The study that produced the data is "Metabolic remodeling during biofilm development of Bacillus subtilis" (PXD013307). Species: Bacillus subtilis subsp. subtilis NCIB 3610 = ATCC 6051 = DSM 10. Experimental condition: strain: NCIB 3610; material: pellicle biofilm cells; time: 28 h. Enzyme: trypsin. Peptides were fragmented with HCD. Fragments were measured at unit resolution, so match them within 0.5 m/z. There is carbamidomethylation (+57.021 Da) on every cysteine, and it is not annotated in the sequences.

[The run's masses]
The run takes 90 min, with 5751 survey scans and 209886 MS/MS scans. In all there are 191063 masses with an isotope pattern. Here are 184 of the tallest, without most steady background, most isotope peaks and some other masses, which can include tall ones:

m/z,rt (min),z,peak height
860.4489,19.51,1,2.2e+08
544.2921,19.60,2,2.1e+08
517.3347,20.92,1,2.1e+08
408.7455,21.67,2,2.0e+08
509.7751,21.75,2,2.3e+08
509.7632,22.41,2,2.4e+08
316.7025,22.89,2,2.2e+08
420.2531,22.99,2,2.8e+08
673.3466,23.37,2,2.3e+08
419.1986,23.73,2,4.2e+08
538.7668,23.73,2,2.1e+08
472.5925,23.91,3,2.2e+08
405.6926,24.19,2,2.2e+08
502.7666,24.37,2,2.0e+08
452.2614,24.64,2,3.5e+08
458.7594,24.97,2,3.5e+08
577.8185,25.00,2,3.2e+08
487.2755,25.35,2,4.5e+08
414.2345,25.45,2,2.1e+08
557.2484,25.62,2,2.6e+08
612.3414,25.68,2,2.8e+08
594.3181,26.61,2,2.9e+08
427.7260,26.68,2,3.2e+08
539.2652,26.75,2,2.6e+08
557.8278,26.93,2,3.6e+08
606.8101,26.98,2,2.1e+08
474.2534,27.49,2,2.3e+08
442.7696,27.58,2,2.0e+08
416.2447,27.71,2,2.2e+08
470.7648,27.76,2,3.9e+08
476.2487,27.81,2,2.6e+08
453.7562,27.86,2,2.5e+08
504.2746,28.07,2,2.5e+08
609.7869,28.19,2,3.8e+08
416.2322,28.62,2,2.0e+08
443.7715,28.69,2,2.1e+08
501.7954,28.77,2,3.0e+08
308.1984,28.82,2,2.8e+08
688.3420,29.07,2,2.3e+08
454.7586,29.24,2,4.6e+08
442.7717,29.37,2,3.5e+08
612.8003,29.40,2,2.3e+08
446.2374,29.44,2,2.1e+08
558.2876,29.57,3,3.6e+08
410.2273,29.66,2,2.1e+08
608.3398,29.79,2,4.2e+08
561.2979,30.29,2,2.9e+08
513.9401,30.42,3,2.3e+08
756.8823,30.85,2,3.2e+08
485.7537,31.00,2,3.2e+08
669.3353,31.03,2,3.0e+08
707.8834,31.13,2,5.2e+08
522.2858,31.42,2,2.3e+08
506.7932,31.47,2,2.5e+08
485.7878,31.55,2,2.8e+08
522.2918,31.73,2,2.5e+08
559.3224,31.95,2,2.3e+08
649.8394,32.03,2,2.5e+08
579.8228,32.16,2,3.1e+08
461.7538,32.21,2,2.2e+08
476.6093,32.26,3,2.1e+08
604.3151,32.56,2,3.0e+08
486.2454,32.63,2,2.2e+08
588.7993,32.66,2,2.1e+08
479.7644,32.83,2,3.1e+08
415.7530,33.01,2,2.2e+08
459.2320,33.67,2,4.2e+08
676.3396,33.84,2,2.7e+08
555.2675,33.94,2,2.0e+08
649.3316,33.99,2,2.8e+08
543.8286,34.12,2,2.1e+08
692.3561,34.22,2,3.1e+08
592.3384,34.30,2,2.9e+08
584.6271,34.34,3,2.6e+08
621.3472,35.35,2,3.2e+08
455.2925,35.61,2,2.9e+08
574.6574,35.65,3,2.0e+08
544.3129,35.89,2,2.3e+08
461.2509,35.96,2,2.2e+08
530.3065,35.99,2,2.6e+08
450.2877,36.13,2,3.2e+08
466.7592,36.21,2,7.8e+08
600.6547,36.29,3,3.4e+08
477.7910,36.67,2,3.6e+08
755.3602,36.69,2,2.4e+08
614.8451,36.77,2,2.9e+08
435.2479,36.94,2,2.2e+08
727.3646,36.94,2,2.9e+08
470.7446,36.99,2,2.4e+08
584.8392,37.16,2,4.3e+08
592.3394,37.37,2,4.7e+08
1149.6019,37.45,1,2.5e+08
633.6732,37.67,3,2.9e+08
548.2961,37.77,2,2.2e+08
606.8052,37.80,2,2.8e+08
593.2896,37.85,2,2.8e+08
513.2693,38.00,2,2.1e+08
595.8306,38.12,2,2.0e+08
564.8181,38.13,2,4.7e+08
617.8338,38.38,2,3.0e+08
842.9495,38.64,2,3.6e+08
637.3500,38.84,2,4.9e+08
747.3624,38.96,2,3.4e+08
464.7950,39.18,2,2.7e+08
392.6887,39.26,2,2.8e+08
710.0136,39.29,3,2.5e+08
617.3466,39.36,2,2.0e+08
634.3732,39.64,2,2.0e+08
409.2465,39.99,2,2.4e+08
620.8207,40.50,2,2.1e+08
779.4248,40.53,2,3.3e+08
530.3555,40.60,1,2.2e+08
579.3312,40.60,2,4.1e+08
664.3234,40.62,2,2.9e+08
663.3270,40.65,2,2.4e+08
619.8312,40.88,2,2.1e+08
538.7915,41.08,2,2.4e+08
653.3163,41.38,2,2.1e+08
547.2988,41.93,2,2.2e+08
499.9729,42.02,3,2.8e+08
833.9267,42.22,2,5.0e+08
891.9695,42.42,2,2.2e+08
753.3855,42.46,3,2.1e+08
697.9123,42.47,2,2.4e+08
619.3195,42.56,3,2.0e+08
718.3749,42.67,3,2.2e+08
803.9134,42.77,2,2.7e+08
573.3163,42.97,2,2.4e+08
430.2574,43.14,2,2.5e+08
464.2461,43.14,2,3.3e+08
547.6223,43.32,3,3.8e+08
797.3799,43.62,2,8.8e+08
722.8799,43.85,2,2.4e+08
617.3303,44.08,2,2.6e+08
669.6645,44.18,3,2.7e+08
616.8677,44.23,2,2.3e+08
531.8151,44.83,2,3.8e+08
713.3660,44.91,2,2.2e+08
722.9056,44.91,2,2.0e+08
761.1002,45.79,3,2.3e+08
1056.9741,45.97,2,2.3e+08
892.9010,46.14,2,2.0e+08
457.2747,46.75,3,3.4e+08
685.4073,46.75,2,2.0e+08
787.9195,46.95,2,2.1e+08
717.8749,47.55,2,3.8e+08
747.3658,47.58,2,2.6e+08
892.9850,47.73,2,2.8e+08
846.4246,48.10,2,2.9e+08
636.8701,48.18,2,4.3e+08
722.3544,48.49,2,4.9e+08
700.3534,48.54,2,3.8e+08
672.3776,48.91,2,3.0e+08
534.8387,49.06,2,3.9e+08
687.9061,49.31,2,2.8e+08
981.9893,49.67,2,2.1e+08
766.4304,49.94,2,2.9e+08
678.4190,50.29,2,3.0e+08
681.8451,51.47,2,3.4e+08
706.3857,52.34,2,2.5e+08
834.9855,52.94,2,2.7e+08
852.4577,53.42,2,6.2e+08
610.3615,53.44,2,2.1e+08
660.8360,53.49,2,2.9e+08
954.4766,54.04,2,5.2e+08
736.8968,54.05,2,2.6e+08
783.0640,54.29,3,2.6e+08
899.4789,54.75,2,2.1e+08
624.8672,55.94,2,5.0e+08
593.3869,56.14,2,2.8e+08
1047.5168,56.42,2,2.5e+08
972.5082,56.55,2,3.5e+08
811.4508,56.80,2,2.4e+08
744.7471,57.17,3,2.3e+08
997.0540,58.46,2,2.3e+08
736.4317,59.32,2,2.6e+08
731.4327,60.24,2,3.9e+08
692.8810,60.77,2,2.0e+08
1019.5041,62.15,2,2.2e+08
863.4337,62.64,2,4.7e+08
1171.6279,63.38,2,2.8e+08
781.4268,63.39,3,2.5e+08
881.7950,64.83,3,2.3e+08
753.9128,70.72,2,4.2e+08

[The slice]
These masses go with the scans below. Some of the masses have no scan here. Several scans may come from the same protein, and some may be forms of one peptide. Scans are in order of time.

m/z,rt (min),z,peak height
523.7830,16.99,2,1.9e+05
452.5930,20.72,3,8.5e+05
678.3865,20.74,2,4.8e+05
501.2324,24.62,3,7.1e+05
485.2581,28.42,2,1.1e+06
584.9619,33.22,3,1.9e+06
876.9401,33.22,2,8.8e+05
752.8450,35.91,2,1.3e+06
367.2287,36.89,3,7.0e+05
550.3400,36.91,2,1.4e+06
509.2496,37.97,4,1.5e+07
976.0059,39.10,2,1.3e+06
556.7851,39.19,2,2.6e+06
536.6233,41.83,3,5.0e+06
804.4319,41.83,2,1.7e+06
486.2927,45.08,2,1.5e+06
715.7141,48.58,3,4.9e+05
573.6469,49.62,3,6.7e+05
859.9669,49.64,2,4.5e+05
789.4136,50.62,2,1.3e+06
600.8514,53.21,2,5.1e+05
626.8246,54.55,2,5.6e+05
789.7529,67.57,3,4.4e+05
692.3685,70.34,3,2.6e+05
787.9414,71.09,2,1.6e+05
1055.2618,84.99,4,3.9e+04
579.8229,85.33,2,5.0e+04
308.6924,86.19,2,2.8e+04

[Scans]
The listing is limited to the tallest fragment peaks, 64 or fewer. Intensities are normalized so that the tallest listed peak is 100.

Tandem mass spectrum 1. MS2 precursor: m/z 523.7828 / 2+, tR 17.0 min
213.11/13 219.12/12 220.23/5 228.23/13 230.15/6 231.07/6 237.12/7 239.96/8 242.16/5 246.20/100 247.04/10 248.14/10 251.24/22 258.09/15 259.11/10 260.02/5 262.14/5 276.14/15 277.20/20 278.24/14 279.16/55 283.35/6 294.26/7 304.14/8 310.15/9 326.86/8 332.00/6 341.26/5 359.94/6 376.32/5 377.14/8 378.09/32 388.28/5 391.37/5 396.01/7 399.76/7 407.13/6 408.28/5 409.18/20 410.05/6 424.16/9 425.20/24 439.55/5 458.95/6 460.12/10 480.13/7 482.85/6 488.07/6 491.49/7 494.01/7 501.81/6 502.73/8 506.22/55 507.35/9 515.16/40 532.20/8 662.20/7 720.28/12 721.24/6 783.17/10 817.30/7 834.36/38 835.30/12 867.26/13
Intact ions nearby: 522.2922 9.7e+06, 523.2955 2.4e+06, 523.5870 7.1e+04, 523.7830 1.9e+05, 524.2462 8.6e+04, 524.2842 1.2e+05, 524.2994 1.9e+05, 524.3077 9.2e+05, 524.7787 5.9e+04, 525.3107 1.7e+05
Peak identities: {"b2": 213.11, "y2": 246.20, "b3-NH3": 310.15, "y5": 532.20, "y7": 720.28, "y7 iso1": 721.24, "y8-NH3": 817.30, "y8": 834.36, "y8 iso1": 835.30}
What it could be:
* LVNSTSQAAR (90%)

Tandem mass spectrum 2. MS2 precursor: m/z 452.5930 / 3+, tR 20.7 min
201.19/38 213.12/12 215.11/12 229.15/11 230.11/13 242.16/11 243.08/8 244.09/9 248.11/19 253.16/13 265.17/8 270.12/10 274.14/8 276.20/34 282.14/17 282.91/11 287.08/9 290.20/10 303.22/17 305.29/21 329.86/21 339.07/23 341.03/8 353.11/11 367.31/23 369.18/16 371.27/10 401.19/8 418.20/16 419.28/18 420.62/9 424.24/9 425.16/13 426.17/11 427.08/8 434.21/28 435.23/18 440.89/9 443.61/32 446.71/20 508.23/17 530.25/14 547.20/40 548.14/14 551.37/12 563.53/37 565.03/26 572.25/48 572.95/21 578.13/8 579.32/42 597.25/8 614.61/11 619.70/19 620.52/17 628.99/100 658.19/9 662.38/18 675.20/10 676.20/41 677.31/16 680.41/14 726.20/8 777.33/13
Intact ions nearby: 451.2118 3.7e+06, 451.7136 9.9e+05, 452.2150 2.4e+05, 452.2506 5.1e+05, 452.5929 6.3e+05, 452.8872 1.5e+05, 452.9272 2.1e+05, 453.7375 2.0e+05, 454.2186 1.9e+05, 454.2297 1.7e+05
Peak identities: {"b2": 213.12, "y4-H2O^2": 265.17, "y4^2": 274.14, "b5^2": 290.20, "y2": 303.22, "b3": 369.18, "y3": 418.20, "prec-H2O^3": 446.71, "y4": 547.20, "y4 iso1": 548.14, "y9^2": 572.25, "b5": 579.32, "y10^2": 628.99, "y5": 676.20, "y5 iso1": 677.31, "b6": 680.41, "y6": 777.33}
What it could be:
* VIRPLTEEDRK (99%)

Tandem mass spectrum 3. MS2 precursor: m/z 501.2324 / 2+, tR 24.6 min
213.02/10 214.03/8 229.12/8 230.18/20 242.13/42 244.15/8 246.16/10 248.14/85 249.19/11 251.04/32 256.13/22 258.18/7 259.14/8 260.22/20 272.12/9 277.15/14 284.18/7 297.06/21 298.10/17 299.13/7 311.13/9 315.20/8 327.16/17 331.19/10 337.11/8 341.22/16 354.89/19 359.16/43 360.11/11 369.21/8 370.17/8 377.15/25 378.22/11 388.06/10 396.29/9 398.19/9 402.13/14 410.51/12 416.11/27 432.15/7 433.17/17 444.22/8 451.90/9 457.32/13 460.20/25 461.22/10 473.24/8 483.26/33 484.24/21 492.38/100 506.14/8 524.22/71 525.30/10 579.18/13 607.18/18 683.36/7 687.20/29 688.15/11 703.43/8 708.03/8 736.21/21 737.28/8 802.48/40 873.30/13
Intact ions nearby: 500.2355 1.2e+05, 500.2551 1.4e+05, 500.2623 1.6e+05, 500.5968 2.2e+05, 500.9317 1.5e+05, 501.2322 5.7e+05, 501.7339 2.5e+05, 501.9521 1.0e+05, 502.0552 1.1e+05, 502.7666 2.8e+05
Peak identities: {"y2": 248.14, "b3-H2O": 297.06, "b3": 315.20, "y3-H2O": 359.16, "y3": 377.15, "b4-H2O": 460.20, "b4-H2O iso1": 461.22, "prec-H2O^2": 492.38, "y4-H2O": 506.14, "y4": 524.22, "y4 iso1": 525.30, "b5-H2O": 607.18, "y5": 687.20, "y5 iso1": 688.15, "b6-H2O": 736.21, "b6-H2O iso1": 737.28, "y6": 802.48, "y7": 873.30}
What it could be:
* QADYFETK (98%)

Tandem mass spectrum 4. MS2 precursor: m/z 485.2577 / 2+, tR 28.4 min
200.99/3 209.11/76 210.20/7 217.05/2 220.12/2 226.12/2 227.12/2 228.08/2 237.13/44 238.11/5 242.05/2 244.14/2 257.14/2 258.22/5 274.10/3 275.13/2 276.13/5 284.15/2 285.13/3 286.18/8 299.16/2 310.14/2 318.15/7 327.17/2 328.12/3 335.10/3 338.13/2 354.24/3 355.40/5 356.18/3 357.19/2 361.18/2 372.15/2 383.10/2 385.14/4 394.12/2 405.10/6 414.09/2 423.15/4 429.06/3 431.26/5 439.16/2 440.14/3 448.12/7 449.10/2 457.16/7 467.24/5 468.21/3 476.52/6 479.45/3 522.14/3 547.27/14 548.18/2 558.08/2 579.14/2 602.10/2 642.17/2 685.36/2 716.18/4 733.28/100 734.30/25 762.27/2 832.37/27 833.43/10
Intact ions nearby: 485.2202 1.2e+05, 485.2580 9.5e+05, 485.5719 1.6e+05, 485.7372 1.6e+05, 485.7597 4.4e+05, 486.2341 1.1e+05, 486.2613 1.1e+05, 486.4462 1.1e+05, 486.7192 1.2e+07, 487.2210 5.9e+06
Peak identities: {"a2": 209.11, "b2": 237.13, "y4^2": 274.10, "y2": 335.10, "b3-H2O": 405.10, "b3": 423.15, "y3": 448.12, "y3 iso1": 449.10, "b4": 522.14, "y4": 547.27, "y4 iso1": 548.18, "y5": 733.28, "y5 iso1": 734.30, "y6": 832.37, "y6 iso1": 833.43}
What it could be:
* HVWVICR (99%)

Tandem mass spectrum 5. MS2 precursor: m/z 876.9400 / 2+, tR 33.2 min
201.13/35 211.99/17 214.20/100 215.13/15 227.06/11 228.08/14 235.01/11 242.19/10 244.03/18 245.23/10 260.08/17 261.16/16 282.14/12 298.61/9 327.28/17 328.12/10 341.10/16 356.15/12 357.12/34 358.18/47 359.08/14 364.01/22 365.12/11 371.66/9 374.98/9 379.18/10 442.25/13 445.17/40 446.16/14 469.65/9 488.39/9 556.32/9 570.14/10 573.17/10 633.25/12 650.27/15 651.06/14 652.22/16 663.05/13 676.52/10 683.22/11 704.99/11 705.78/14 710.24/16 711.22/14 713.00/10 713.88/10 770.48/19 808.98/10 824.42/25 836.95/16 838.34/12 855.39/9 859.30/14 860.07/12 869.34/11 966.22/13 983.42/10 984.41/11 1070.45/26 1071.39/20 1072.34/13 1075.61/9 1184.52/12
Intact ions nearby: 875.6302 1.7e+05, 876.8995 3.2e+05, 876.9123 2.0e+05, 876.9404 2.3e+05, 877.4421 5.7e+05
Peak identities: {"b2": 214.20, "y2-NH3": 244.03, "b3": 327.28, "y3-NH3": 341.10, "y3": 358.18, "y3 iso1": 359.08, "y4": 445.17, "y4 iso1": 446.16, "y5-NH3": 556.32, "b5": 570.14, "y5": 573.17, "b6": 683.22, "y6": 710.24, "y12^2": 713.88, "b7 or y13^2": 770.48, "y8": 983.42, "y9": 1070.45, "y9 iso1": 1071.39}
What it could be:
* VNIQDLSCLHQSPNK (99%)

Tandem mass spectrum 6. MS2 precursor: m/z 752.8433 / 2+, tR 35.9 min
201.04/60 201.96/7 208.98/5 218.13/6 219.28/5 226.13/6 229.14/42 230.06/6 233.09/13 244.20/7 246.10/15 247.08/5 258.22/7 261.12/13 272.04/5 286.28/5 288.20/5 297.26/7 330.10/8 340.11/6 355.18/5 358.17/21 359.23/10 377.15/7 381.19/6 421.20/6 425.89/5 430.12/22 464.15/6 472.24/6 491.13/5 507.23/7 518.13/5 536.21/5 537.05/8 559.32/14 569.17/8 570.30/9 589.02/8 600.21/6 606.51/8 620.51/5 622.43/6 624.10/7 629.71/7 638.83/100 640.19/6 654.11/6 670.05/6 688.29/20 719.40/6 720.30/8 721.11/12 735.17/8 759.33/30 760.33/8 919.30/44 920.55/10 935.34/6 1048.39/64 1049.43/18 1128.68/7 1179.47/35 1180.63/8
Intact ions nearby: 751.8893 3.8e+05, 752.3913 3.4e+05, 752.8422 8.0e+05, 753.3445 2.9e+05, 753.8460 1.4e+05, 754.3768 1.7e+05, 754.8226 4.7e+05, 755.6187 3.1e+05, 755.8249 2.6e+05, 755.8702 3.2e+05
Peak identities: {"a2": 201.04, "b2": 229.14, "y2": 288.20, "y4": 430.12, "y5": 559.32, "b5-NH3": 569.17, "y11^2": 638.83, "y6": 688.29, "y7": 759.33, "y7 iso1": 760.33, "y8": 919.30, "y9": 1048.39, "y9 iso1": 1049.43, "y10": 1179.47, "y10 iso1": 1180.63}
What it could be:
* VEPMECAEEAALR (99%)

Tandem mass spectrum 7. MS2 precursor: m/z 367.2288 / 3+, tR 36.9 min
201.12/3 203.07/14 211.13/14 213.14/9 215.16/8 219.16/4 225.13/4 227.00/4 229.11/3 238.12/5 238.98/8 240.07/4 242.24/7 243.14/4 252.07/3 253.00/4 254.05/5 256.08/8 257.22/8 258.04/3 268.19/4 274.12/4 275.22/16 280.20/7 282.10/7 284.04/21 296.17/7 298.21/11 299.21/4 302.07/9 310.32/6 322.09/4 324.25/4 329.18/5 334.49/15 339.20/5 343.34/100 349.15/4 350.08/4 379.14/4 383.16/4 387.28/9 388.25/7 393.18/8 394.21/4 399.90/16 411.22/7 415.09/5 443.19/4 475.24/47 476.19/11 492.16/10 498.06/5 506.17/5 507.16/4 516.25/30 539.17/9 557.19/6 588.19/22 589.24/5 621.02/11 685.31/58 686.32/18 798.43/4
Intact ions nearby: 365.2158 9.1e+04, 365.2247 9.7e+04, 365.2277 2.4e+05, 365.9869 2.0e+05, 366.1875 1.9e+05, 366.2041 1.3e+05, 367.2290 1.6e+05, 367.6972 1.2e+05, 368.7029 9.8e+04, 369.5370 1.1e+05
Peak identities: {"b2": 203.07, "a3": 274.12, "y2": 275.22, "b3-H2O": 284.04, "b3": 302.07, "y6^2": 343.34, "y7^2": 399.90, "b4": 415.09, "y4": 475.24, "y4 iso1": 476.19, "y5": 588.19, "y5 iso1": 589.24, "y6": 685.31, "y6 iso1": 686.32, "y7": 798.43}
What it could be:
* DSVLPISLKK (99%)

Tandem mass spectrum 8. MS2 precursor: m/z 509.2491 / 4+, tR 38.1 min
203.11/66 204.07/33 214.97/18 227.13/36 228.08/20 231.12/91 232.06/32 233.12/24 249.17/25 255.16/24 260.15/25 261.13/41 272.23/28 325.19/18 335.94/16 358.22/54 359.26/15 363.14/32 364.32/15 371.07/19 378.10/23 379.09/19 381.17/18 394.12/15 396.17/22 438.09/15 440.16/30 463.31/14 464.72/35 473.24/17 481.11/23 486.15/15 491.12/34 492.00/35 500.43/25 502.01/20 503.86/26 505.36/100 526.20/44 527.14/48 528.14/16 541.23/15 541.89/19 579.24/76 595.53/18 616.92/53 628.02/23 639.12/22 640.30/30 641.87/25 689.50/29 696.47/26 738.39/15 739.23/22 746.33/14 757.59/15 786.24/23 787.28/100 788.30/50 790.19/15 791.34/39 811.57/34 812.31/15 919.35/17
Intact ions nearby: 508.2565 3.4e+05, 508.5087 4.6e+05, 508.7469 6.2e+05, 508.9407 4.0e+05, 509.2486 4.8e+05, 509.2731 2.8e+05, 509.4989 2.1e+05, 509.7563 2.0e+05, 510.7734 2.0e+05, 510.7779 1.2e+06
Peak identities: {"y3": 261.13, "a2": 272.23, "y4": 358.22, "y4 iso1": 359.26, "y12^3": 464.72, "b8-H2O^2": 503.86, "y5": 505.36, "y15^3": 579.24, "y16^3": 616.92, "y11^2": 628.02, "y12^2": 696.47, "y14^2": 811.57}
What it could be:
* WLLTEHEDRGYEFPGGK (99%)

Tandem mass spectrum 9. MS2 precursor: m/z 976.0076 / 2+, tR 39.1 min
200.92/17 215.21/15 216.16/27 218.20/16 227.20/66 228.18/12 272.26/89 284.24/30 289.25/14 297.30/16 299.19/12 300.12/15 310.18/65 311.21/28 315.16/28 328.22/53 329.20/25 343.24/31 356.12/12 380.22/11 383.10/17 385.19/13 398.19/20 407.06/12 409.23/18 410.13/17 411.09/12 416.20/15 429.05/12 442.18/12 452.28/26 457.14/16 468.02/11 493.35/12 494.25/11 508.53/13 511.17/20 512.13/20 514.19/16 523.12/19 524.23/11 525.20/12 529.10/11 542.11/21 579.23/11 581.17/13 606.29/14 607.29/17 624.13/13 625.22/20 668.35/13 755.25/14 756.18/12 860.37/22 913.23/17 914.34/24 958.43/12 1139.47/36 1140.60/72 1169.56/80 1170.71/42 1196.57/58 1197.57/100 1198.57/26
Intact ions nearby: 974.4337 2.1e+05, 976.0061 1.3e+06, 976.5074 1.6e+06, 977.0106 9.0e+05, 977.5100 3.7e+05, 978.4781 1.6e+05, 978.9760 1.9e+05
Peak identities: {"y2": 218.20, "b2": 227.20, "y3": 289.25, "b3-H2O": 310.18, "b3": 328.22, "b4-H2O": 409.23, "y4": 452.28, "y5": 581.17, "y6": 668.35, "y7": 755.25, "y11": 1139.47, "y12": 1196.57}
What it could be:
* LITVNTLGPEGTSSEYAAK (99%)

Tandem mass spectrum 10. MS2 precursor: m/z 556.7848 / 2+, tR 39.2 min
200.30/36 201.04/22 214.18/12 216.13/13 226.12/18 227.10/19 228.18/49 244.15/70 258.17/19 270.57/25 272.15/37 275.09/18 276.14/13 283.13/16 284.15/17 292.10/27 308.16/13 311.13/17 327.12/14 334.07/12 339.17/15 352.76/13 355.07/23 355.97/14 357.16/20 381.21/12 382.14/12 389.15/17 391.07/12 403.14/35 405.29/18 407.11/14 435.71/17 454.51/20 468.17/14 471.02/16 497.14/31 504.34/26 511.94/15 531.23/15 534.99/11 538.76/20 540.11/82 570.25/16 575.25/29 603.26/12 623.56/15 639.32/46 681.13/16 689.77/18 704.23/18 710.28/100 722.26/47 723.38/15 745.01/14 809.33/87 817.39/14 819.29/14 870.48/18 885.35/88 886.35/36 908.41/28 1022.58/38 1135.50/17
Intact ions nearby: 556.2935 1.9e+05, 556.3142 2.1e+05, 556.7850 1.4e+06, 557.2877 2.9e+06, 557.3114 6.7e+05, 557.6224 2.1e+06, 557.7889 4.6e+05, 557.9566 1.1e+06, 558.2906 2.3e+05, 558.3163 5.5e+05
Peak identities: {"a2": 200.30, "b2": 228.18, "y2-H2O": 258.17, "y3": 389.15, "b3": 391.07, "y4": 504.34, "y5": 575.25, "y6": 722.26, "y6 iso1": 723.38, "y7": 885.35, "y7 iso1": 886.35}
What it could be:
* NIYFADIEK (90%)

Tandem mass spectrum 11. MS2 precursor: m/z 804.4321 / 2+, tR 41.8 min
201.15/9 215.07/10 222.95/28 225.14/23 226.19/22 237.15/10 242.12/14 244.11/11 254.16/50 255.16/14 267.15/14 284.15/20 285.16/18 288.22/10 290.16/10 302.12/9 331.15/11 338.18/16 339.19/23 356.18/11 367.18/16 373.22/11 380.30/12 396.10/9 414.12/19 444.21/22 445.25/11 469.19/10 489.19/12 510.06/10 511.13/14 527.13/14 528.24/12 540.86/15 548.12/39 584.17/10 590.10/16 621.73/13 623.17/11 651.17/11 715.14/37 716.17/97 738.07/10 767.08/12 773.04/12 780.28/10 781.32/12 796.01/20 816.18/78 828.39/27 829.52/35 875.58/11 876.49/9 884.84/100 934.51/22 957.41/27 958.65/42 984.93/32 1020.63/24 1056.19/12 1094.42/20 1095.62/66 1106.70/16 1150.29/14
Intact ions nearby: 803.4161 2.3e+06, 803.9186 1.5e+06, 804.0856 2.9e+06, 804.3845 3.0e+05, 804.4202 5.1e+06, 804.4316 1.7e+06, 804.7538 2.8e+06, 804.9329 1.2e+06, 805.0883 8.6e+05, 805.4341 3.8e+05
Peak identities: {"y2-H2O": 244.11, "b3": 254.16, "a4": 339.19, "b4": 367.18, "y4": 489.19, "y9^2": 548.12, "b6": 651.17, "y6": 715.14, "b7": 780.28, "y7": 828.39, "y8": 957.41, "y9": 1094.42}
What it could be:
* GPVLFHELPENLSR (99%)

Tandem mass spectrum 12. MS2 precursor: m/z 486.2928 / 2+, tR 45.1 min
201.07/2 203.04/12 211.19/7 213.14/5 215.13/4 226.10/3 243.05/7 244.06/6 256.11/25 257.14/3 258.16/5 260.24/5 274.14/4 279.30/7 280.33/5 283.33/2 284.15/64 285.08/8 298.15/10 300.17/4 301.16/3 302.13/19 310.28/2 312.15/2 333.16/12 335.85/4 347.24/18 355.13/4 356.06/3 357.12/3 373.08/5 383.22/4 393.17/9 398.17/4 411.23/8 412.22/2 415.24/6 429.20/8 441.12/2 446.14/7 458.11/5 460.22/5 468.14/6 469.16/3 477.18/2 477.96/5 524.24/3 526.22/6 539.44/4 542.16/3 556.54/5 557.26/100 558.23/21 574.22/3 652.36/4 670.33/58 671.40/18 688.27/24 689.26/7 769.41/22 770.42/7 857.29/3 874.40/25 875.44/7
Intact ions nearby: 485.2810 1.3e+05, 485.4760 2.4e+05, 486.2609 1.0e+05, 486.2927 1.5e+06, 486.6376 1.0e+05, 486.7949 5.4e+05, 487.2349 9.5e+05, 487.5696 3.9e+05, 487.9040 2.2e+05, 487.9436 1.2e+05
Relative to scan 7, this peptide measures about 128.09 Da lighter. Shared peaks include scan 7's b2, b3 and b4. Moved by the same mass: scan 7's y4 to 347.24 (y3 here), y5 to 460.22 (y4 here), y6 to 557.26 (y5 here), y7 to 670.33 (y6 here).
Peak identities: {"b2": 203.04, "y2": 260.24, "a3": 274.14, "b3-H2O": 284.15, "b3": 302.13, "y3": 347.24, "b4": 415.24, "y8^2": 429.20, "y4": 460.22, "y5": 557.26, "y5 iso1": 558.23, "y6-H2O": 652.36, "y6": 670.33, "y6 iso1": 671.40, "y7": 769.41, "y7 iso1": 770.42}
What it could be:
* DSVLPISLK (99%)

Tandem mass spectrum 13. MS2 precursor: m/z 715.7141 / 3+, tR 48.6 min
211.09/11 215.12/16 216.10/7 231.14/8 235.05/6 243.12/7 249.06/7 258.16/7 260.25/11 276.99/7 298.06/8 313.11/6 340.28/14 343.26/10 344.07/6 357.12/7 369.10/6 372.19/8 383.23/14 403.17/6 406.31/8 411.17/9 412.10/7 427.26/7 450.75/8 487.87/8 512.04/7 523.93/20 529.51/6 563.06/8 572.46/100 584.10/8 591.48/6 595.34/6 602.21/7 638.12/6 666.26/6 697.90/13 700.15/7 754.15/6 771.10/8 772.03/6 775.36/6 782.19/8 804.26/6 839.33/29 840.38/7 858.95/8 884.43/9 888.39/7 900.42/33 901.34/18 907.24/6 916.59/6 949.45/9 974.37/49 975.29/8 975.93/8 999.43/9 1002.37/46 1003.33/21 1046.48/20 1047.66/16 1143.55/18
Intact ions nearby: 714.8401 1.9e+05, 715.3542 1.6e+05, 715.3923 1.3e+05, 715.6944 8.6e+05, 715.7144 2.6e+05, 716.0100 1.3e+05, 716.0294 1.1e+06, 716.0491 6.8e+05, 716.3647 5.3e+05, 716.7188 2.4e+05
Peak identities: {"b2": 215.12, "y2-NH3": 243.12, "y2": 260.25, "y5^2": 298.06, "b3": 343.26, "y8^2": 450.75, "y5": 595.34, "y6": 666.26, "y8": 900.42, "y8 iso1": 901.34, "y9": 999.43}
What it could be:
* TLQSPLEYTIVPHAYDGIK (90%)

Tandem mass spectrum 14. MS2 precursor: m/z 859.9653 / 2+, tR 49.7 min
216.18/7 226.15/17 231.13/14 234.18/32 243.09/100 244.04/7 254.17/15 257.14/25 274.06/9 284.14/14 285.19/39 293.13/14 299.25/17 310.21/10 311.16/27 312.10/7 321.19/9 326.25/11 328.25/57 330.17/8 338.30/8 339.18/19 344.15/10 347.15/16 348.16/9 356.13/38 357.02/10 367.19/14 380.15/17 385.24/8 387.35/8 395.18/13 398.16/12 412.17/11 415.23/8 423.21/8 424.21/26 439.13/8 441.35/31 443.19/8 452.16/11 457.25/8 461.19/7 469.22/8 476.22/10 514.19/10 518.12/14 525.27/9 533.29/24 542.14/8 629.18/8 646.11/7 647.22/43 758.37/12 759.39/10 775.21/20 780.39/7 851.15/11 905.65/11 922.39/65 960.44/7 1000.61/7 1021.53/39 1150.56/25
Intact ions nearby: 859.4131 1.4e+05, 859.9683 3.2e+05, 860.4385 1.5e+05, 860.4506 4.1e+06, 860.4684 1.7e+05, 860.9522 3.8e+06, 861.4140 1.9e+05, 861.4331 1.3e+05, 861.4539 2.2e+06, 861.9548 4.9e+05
Peak identities: {"y2-H2O": 216.18, "y2": 234.18, "a2": 257.14, "b2": 285.19, "y3-H2O": 330.17, "b3-H2O or y7^2": 380.15, "b3": 398.16, "y4-H2O": 443.19, "a4": 457.25, "y4": 461.19, "y5": 518.12, "y6-NH3": 629.18, "y6": 646.11, "prec-H2O^2": 851.15, "b8": 960.44}
What it could be:
* HFISNFTLLQGLNSK (99%)

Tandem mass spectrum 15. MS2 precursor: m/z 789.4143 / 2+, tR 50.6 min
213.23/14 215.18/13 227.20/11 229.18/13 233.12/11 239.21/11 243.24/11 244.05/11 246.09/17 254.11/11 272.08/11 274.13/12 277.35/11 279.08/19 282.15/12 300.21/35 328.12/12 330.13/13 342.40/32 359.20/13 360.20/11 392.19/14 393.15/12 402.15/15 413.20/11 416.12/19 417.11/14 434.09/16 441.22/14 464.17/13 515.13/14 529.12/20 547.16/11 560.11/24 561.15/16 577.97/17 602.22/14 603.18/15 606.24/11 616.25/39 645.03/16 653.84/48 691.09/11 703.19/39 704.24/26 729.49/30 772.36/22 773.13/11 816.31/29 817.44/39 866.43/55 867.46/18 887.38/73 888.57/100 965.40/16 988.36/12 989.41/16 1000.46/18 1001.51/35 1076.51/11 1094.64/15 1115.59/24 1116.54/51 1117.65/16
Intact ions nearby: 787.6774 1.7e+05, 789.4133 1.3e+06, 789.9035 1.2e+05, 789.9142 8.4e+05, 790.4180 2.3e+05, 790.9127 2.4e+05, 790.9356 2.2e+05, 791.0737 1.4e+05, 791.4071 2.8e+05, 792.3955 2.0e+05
Peak identities: {"y2": 246.09, "a3": 272.08, "b3-H2O": 282.15, "b3": 300.21, "y3": 359.20, "b5-H2O": 560.11, "b5": 577.97, "y5": 602.22, "b6": 691.09, "y6": 703.19, "y7": 816.31, "y8": 887.38, "y9": 1000.46, "y10": 1115.59}
What it could be:
* EGLYDIALTNELAR (99%)

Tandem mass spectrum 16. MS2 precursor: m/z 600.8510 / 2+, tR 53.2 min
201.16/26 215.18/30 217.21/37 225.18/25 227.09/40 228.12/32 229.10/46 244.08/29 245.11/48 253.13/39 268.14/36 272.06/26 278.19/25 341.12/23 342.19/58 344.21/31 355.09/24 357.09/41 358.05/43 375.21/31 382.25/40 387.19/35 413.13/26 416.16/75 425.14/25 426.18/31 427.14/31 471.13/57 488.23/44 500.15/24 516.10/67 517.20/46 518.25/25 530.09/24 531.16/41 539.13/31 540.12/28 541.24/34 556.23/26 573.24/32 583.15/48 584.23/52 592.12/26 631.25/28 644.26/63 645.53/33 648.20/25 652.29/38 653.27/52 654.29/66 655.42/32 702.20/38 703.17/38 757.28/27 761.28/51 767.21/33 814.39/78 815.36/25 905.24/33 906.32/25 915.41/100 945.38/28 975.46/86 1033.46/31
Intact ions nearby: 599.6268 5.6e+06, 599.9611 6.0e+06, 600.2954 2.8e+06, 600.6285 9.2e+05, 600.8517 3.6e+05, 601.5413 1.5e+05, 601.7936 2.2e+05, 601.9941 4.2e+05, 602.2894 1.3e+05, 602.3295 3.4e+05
Peak identities: {"y3-H2O": 341.12, "b4": 387.19, "y4": 416.16, "b5-H2O": 426.18, "y5": 531.16, "y11-H2O^2": 556.23, "y6": 644.26, "b7-H2O": 652.29, "y7": 757.28, "y8": 814.39, "y8 iso1": 815.36, "y9": 915.41}
What it could be:
* ATITGLLDGLAR (99%)

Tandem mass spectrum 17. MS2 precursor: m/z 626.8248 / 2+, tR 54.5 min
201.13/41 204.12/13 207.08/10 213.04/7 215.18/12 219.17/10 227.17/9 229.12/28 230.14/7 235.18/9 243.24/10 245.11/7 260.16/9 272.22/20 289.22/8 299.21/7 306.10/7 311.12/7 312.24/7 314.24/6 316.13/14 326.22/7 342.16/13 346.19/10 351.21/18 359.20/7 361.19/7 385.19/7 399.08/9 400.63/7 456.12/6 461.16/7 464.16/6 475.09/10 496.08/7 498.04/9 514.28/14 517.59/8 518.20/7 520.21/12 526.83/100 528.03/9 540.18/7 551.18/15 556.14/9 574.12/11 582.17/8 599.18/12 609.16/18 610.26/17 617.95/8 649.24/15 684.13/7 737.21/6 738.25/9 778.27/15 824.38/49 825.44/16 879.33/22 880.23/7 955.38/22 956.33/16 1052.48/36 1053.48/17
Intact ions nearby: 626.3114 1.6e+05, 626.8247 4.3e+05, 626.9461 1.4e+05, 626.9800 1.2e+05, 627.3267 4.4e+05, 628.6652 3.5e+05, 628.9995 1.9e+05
Peak identities: {"b2": 201.13, "y2": 204.12, "y3": 351.21, "y4": 464.16, "y9^2": 526.83, "y5": 551.18, "prec-H2O^2": 617.95, "y7": 824.38, "y7 iso1": 825.44, "y8": 955.38, "y8 iso1": 956.33, "y9": 1052.48, "y9 iso1": 1053.48}
What it could be:
* SIPMSWSLFGK (99%)

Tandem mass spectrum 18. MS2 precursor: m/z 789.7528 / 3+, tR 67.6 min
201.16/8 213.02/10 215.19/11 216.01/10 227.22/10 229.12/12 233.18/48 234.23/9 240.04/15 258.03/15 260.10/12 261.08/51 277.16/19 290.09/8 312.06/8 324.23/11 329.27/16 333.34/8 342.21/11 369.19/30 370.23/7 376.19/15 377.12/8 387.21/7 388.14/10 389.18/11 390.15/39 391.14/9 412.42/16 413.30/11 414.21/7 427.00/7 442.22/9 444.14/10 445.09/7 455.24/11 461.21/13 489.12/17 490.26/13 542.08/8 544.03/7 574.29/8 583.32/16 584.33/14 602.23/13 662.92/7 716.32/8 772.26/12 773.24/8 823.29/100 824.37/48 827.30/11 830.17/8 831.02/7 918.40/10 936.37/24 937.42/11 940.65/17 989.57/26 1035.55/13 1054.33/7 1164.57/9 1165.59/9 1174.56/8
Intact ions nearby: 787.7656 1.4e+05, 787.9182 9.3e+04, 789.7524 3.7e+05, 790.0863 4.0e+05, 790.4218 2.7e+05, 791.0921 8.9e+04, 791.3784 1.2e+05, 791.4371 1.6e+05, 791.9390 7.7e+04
Peak identities: {"a2": 233.18, "b2": 261.08, "y2": 312.06, "y3": 369.19, "y3 iso1": 370.23, "b3": 390.15, "b3 iso1": 391.14, "a4": 461.21, "b4": 489.12, "b5": 602.23, "y11^2": 662.92, "b12^2": 716.32, "y7": 823.29, "y7 iso1": 824.37, "y14^2": 827.30, "y8-H2O": 918.40, "y8": 936.37, "y8 iso1": 937.42, "y17^2": 989.57, "y9": 1035.55, "y10": 1164.57}
What it could be:
* IFEVLITNICEVLPELDGHR (99%)

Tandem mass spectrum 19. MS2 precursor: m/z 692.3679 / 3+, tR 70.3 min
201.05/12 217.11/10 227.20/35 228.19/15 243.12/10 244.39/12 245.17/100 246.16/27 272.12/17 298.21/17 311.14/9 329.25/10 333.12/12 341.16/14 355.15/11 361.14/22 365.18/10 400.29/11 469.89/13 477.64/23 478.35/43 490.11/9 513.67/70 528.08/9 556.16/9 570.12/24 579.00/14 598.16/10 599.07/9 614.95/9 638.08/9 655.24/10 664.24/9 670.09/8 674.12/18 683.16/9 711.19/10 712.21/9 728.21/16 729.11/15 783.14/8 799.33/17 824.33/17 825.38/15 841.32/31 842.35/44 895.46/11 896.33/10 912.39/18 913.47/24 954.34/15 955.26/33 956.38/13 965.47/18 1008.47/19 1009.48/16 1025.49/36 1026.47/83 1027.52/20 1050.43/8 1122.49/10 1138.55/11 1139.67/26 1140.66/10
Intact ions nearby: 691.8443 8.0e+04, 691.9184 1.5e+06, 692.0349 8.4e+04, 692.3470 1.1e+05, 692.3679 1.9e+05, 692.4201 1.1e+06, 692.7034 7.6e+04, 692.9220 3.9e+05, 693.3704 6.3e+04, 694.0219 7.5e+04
Peak identities: -
What it could be: unidentified

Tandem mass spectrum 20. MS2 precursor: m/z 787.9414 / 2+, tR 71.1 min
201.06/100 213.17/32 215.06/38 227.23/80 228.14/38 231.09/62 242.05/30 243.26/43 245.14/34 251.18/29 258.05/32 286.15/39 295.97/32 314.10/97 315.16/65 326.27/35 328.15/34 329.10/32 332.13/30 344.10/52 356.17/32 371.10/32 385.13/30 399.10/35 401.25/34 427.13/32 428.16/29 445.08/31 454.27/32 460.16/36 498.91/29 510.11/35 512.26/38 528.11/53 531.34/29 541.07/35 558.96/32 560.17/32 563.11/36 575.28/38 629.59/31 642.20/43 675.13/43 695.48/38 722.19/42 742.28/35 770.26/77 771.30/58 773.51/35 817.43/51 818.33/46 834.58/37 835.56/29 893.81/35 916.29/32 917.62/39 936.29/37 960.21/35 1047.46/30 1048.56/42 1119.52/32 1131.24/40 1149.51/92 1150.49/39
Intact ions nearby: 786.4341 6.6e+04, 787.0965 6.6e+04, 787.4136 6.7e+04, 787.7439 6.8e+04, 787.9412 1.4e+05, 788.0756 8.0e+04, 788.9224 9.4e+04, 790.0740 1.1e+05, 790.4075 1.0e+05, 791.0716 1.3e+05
Peak identities: {"b2": 201.06, "y2-H2O": 242.05, "a3": 286.15, "b3": 314.10, "b4": 427.13, "y4": 460.16, "b5": 528.11, "y5": 575.28, "y7": 817.43, "y9": 1047.46}
What it could be:
* AEIITMVLEDLSLK (99%)

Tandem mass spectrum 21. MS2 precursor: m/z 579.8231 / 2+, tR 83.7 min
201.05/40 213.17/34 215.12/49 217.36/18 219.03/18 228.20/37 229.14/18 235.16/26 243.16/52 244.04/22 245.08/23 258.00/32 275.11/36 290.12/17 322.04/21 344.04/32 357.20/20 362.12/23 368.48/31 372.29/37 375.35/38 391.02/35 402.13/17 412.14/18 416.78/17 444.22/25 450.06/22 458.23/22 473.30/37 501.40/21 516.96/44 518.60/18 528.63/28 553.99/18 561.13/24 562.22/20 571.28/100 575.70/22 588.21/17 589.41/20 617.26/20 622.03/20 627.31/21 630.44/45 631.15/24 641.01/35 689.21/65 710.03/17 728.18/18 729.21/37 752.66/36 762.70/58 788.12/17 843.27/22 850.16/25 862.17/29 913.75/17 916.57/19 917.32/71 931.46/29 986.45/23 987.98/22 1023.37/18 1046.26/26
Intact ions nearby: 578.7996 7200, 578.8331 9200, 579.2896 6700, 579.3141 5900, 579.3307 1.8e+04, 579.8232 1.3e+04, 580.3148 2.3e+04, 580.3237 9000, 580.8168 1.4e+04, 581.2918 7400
Peak identities: {"a2": 215.12, "b2": 243.16, "y7": 916.57}
What it could be:
* NKKFSFIM(ox)K (40%)
* something unlisted (60%)

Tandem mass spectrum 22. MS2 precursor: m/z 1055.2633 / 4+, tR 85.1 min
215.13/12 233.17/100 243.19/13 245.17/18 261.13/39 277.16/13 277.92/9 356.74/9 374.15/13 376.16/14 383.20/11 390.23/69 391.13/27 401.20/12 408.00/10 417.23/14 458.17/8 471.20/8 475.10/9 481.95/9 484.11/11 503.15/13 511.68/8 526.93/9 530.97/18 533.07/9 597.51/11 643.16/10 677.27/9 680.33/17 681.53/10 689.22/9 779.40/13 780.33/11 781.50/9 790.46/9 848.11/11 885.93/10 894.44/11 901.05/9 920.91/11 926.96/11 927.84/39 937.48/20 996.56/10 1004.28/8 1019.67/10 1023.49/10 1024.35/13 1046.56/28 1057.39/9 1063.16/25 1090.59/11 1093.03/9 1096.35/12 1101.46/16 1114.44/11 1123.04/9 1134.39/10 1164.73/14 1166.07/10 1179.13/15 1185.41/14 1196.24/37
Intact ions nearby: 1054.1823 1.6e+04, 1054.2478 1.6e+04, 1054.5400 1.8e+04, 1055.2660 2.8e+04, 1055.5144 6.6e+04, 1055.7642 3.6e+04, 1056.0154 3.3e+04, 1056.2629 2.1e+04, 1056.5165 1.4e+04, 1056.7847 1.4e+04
Peak identities: -
What it could be: unknown

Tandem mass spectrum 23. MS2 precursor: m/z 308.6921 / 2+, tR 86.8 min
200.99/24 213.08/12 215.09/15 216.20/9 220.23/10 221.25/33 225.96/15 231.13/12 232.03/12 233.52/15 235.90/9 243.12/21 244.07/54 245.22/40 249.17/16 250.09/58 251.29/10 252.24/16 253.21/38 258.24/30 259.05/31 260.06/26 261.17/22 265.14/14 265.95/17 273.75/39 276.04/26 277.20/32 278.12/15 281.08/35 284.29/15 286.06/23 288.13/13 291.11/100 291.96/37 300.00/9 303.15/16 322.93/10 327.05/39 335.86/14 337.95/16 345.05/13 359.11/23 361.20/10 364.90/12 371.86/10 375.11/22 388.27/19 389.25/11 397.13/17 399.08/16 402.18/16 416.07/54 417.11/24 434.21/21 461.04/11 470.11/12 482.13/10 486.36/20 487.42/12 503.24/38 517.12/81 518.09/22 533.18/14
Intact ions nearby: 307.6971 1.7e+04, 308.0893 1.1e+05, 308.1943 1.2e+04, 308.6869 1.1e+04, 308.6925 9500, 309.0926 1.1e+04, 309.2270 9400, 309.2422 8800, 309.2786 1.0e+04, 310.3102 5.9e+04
Peak identities: -
What it could be: not identified

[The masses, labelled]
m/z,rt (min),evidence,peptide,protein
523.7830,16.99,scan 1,LVNSTSQAAR,bacA
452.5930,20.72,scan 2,VIRPLTEEDRK,ytoA
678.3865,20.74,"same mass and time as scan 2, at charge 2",VIRPLTEEDRK,ytoA
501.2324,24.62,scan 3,QADYFETK,ytkD
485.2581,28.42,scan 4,HVWVICR,ytkD
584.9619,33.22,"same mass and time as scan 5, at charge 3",VNIQDLSCLHQSPNK,ytoA
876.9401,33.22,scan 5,VNIQDLSCLHQSPNK,ytoA
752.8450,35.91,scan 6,VEPMECAEEAALR,ytkD
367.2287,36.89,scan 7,DSVLPISLKK,ytkD
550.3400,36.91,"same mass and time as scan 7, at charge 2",DSVLPISLKK,ytkD
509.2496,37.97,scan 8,WLLTEHEDRGYEFPGGK,ytkD
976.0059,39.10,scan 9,LITVNTLGPEGTSSEYAAK,bacA
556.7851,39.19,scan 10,NIYFADIEK,ytkD
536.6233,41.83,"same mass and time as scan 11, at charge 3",GPVLFHELPENLSR,ytkD
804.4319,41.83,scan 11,GPVLFHELPENLSR,ytkD
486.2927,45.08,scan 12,DSVLPISLK,ytkD
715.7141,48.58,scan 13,TLQSPLEYTIVPHAYDGIK,bacA
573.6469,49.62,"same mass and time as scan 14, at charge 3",HFISNFTLLQGLNSK,bacA
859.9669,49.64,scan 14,HFISNFTLLQGLNSK,bacA
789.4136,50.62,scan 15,EGLYDIALTNELAR,bacA
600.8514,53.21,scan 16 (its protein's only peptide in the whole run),ATITGLLDGLAR,yetL (rests on one peptide)
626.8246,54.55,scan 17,SIPMSWSLFGK,bacA
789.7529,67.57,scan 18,IFEVLITNICEVLPELDGHR,acpK
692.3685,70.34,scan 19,unknown,-
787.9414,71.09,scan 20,AEIITMVLEDLSLK,acpK
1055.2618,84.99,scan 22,unknown,-
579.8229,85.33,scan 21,NKKFSFIM(ox)K (only a guess),"ytkD, if the peptide is right"
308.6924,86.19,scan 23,unknown,-

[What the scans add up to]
- Scans 1, 9, 13, 14, 15 and 17: 6 peptides of Prephenate decarboxylase (bacA, P39638). These scans cover residues 20-53, 67-85, 148-157, 161-174 and 187-197 of its 204 residues.
- Scans 2 and 5: 2 peptides of Uncharacterized transferase YtoA (ytoA, O34696). These scans cover residues 55-69 and 139-149 of its 171 residues.
- Scans 3, 4, 6, 7, 8, 10, 11 and 12: 8 peptides of Putative 8-oxo-dGTP diphosphatase YtkD (ytkD, O35013). These scans cover residues 27-33, 38-67, 98-106, 110-131 and 141-150 of its 158 residues. Scan 21 may belong here too.
- Scans 18 and 20: 2 peptides of Polyketide biosynthesis acyl-carrier-protein AcpK (acpK, Q7PC63). These scans cover residues 6-25 and 43-56 of its 82 residues.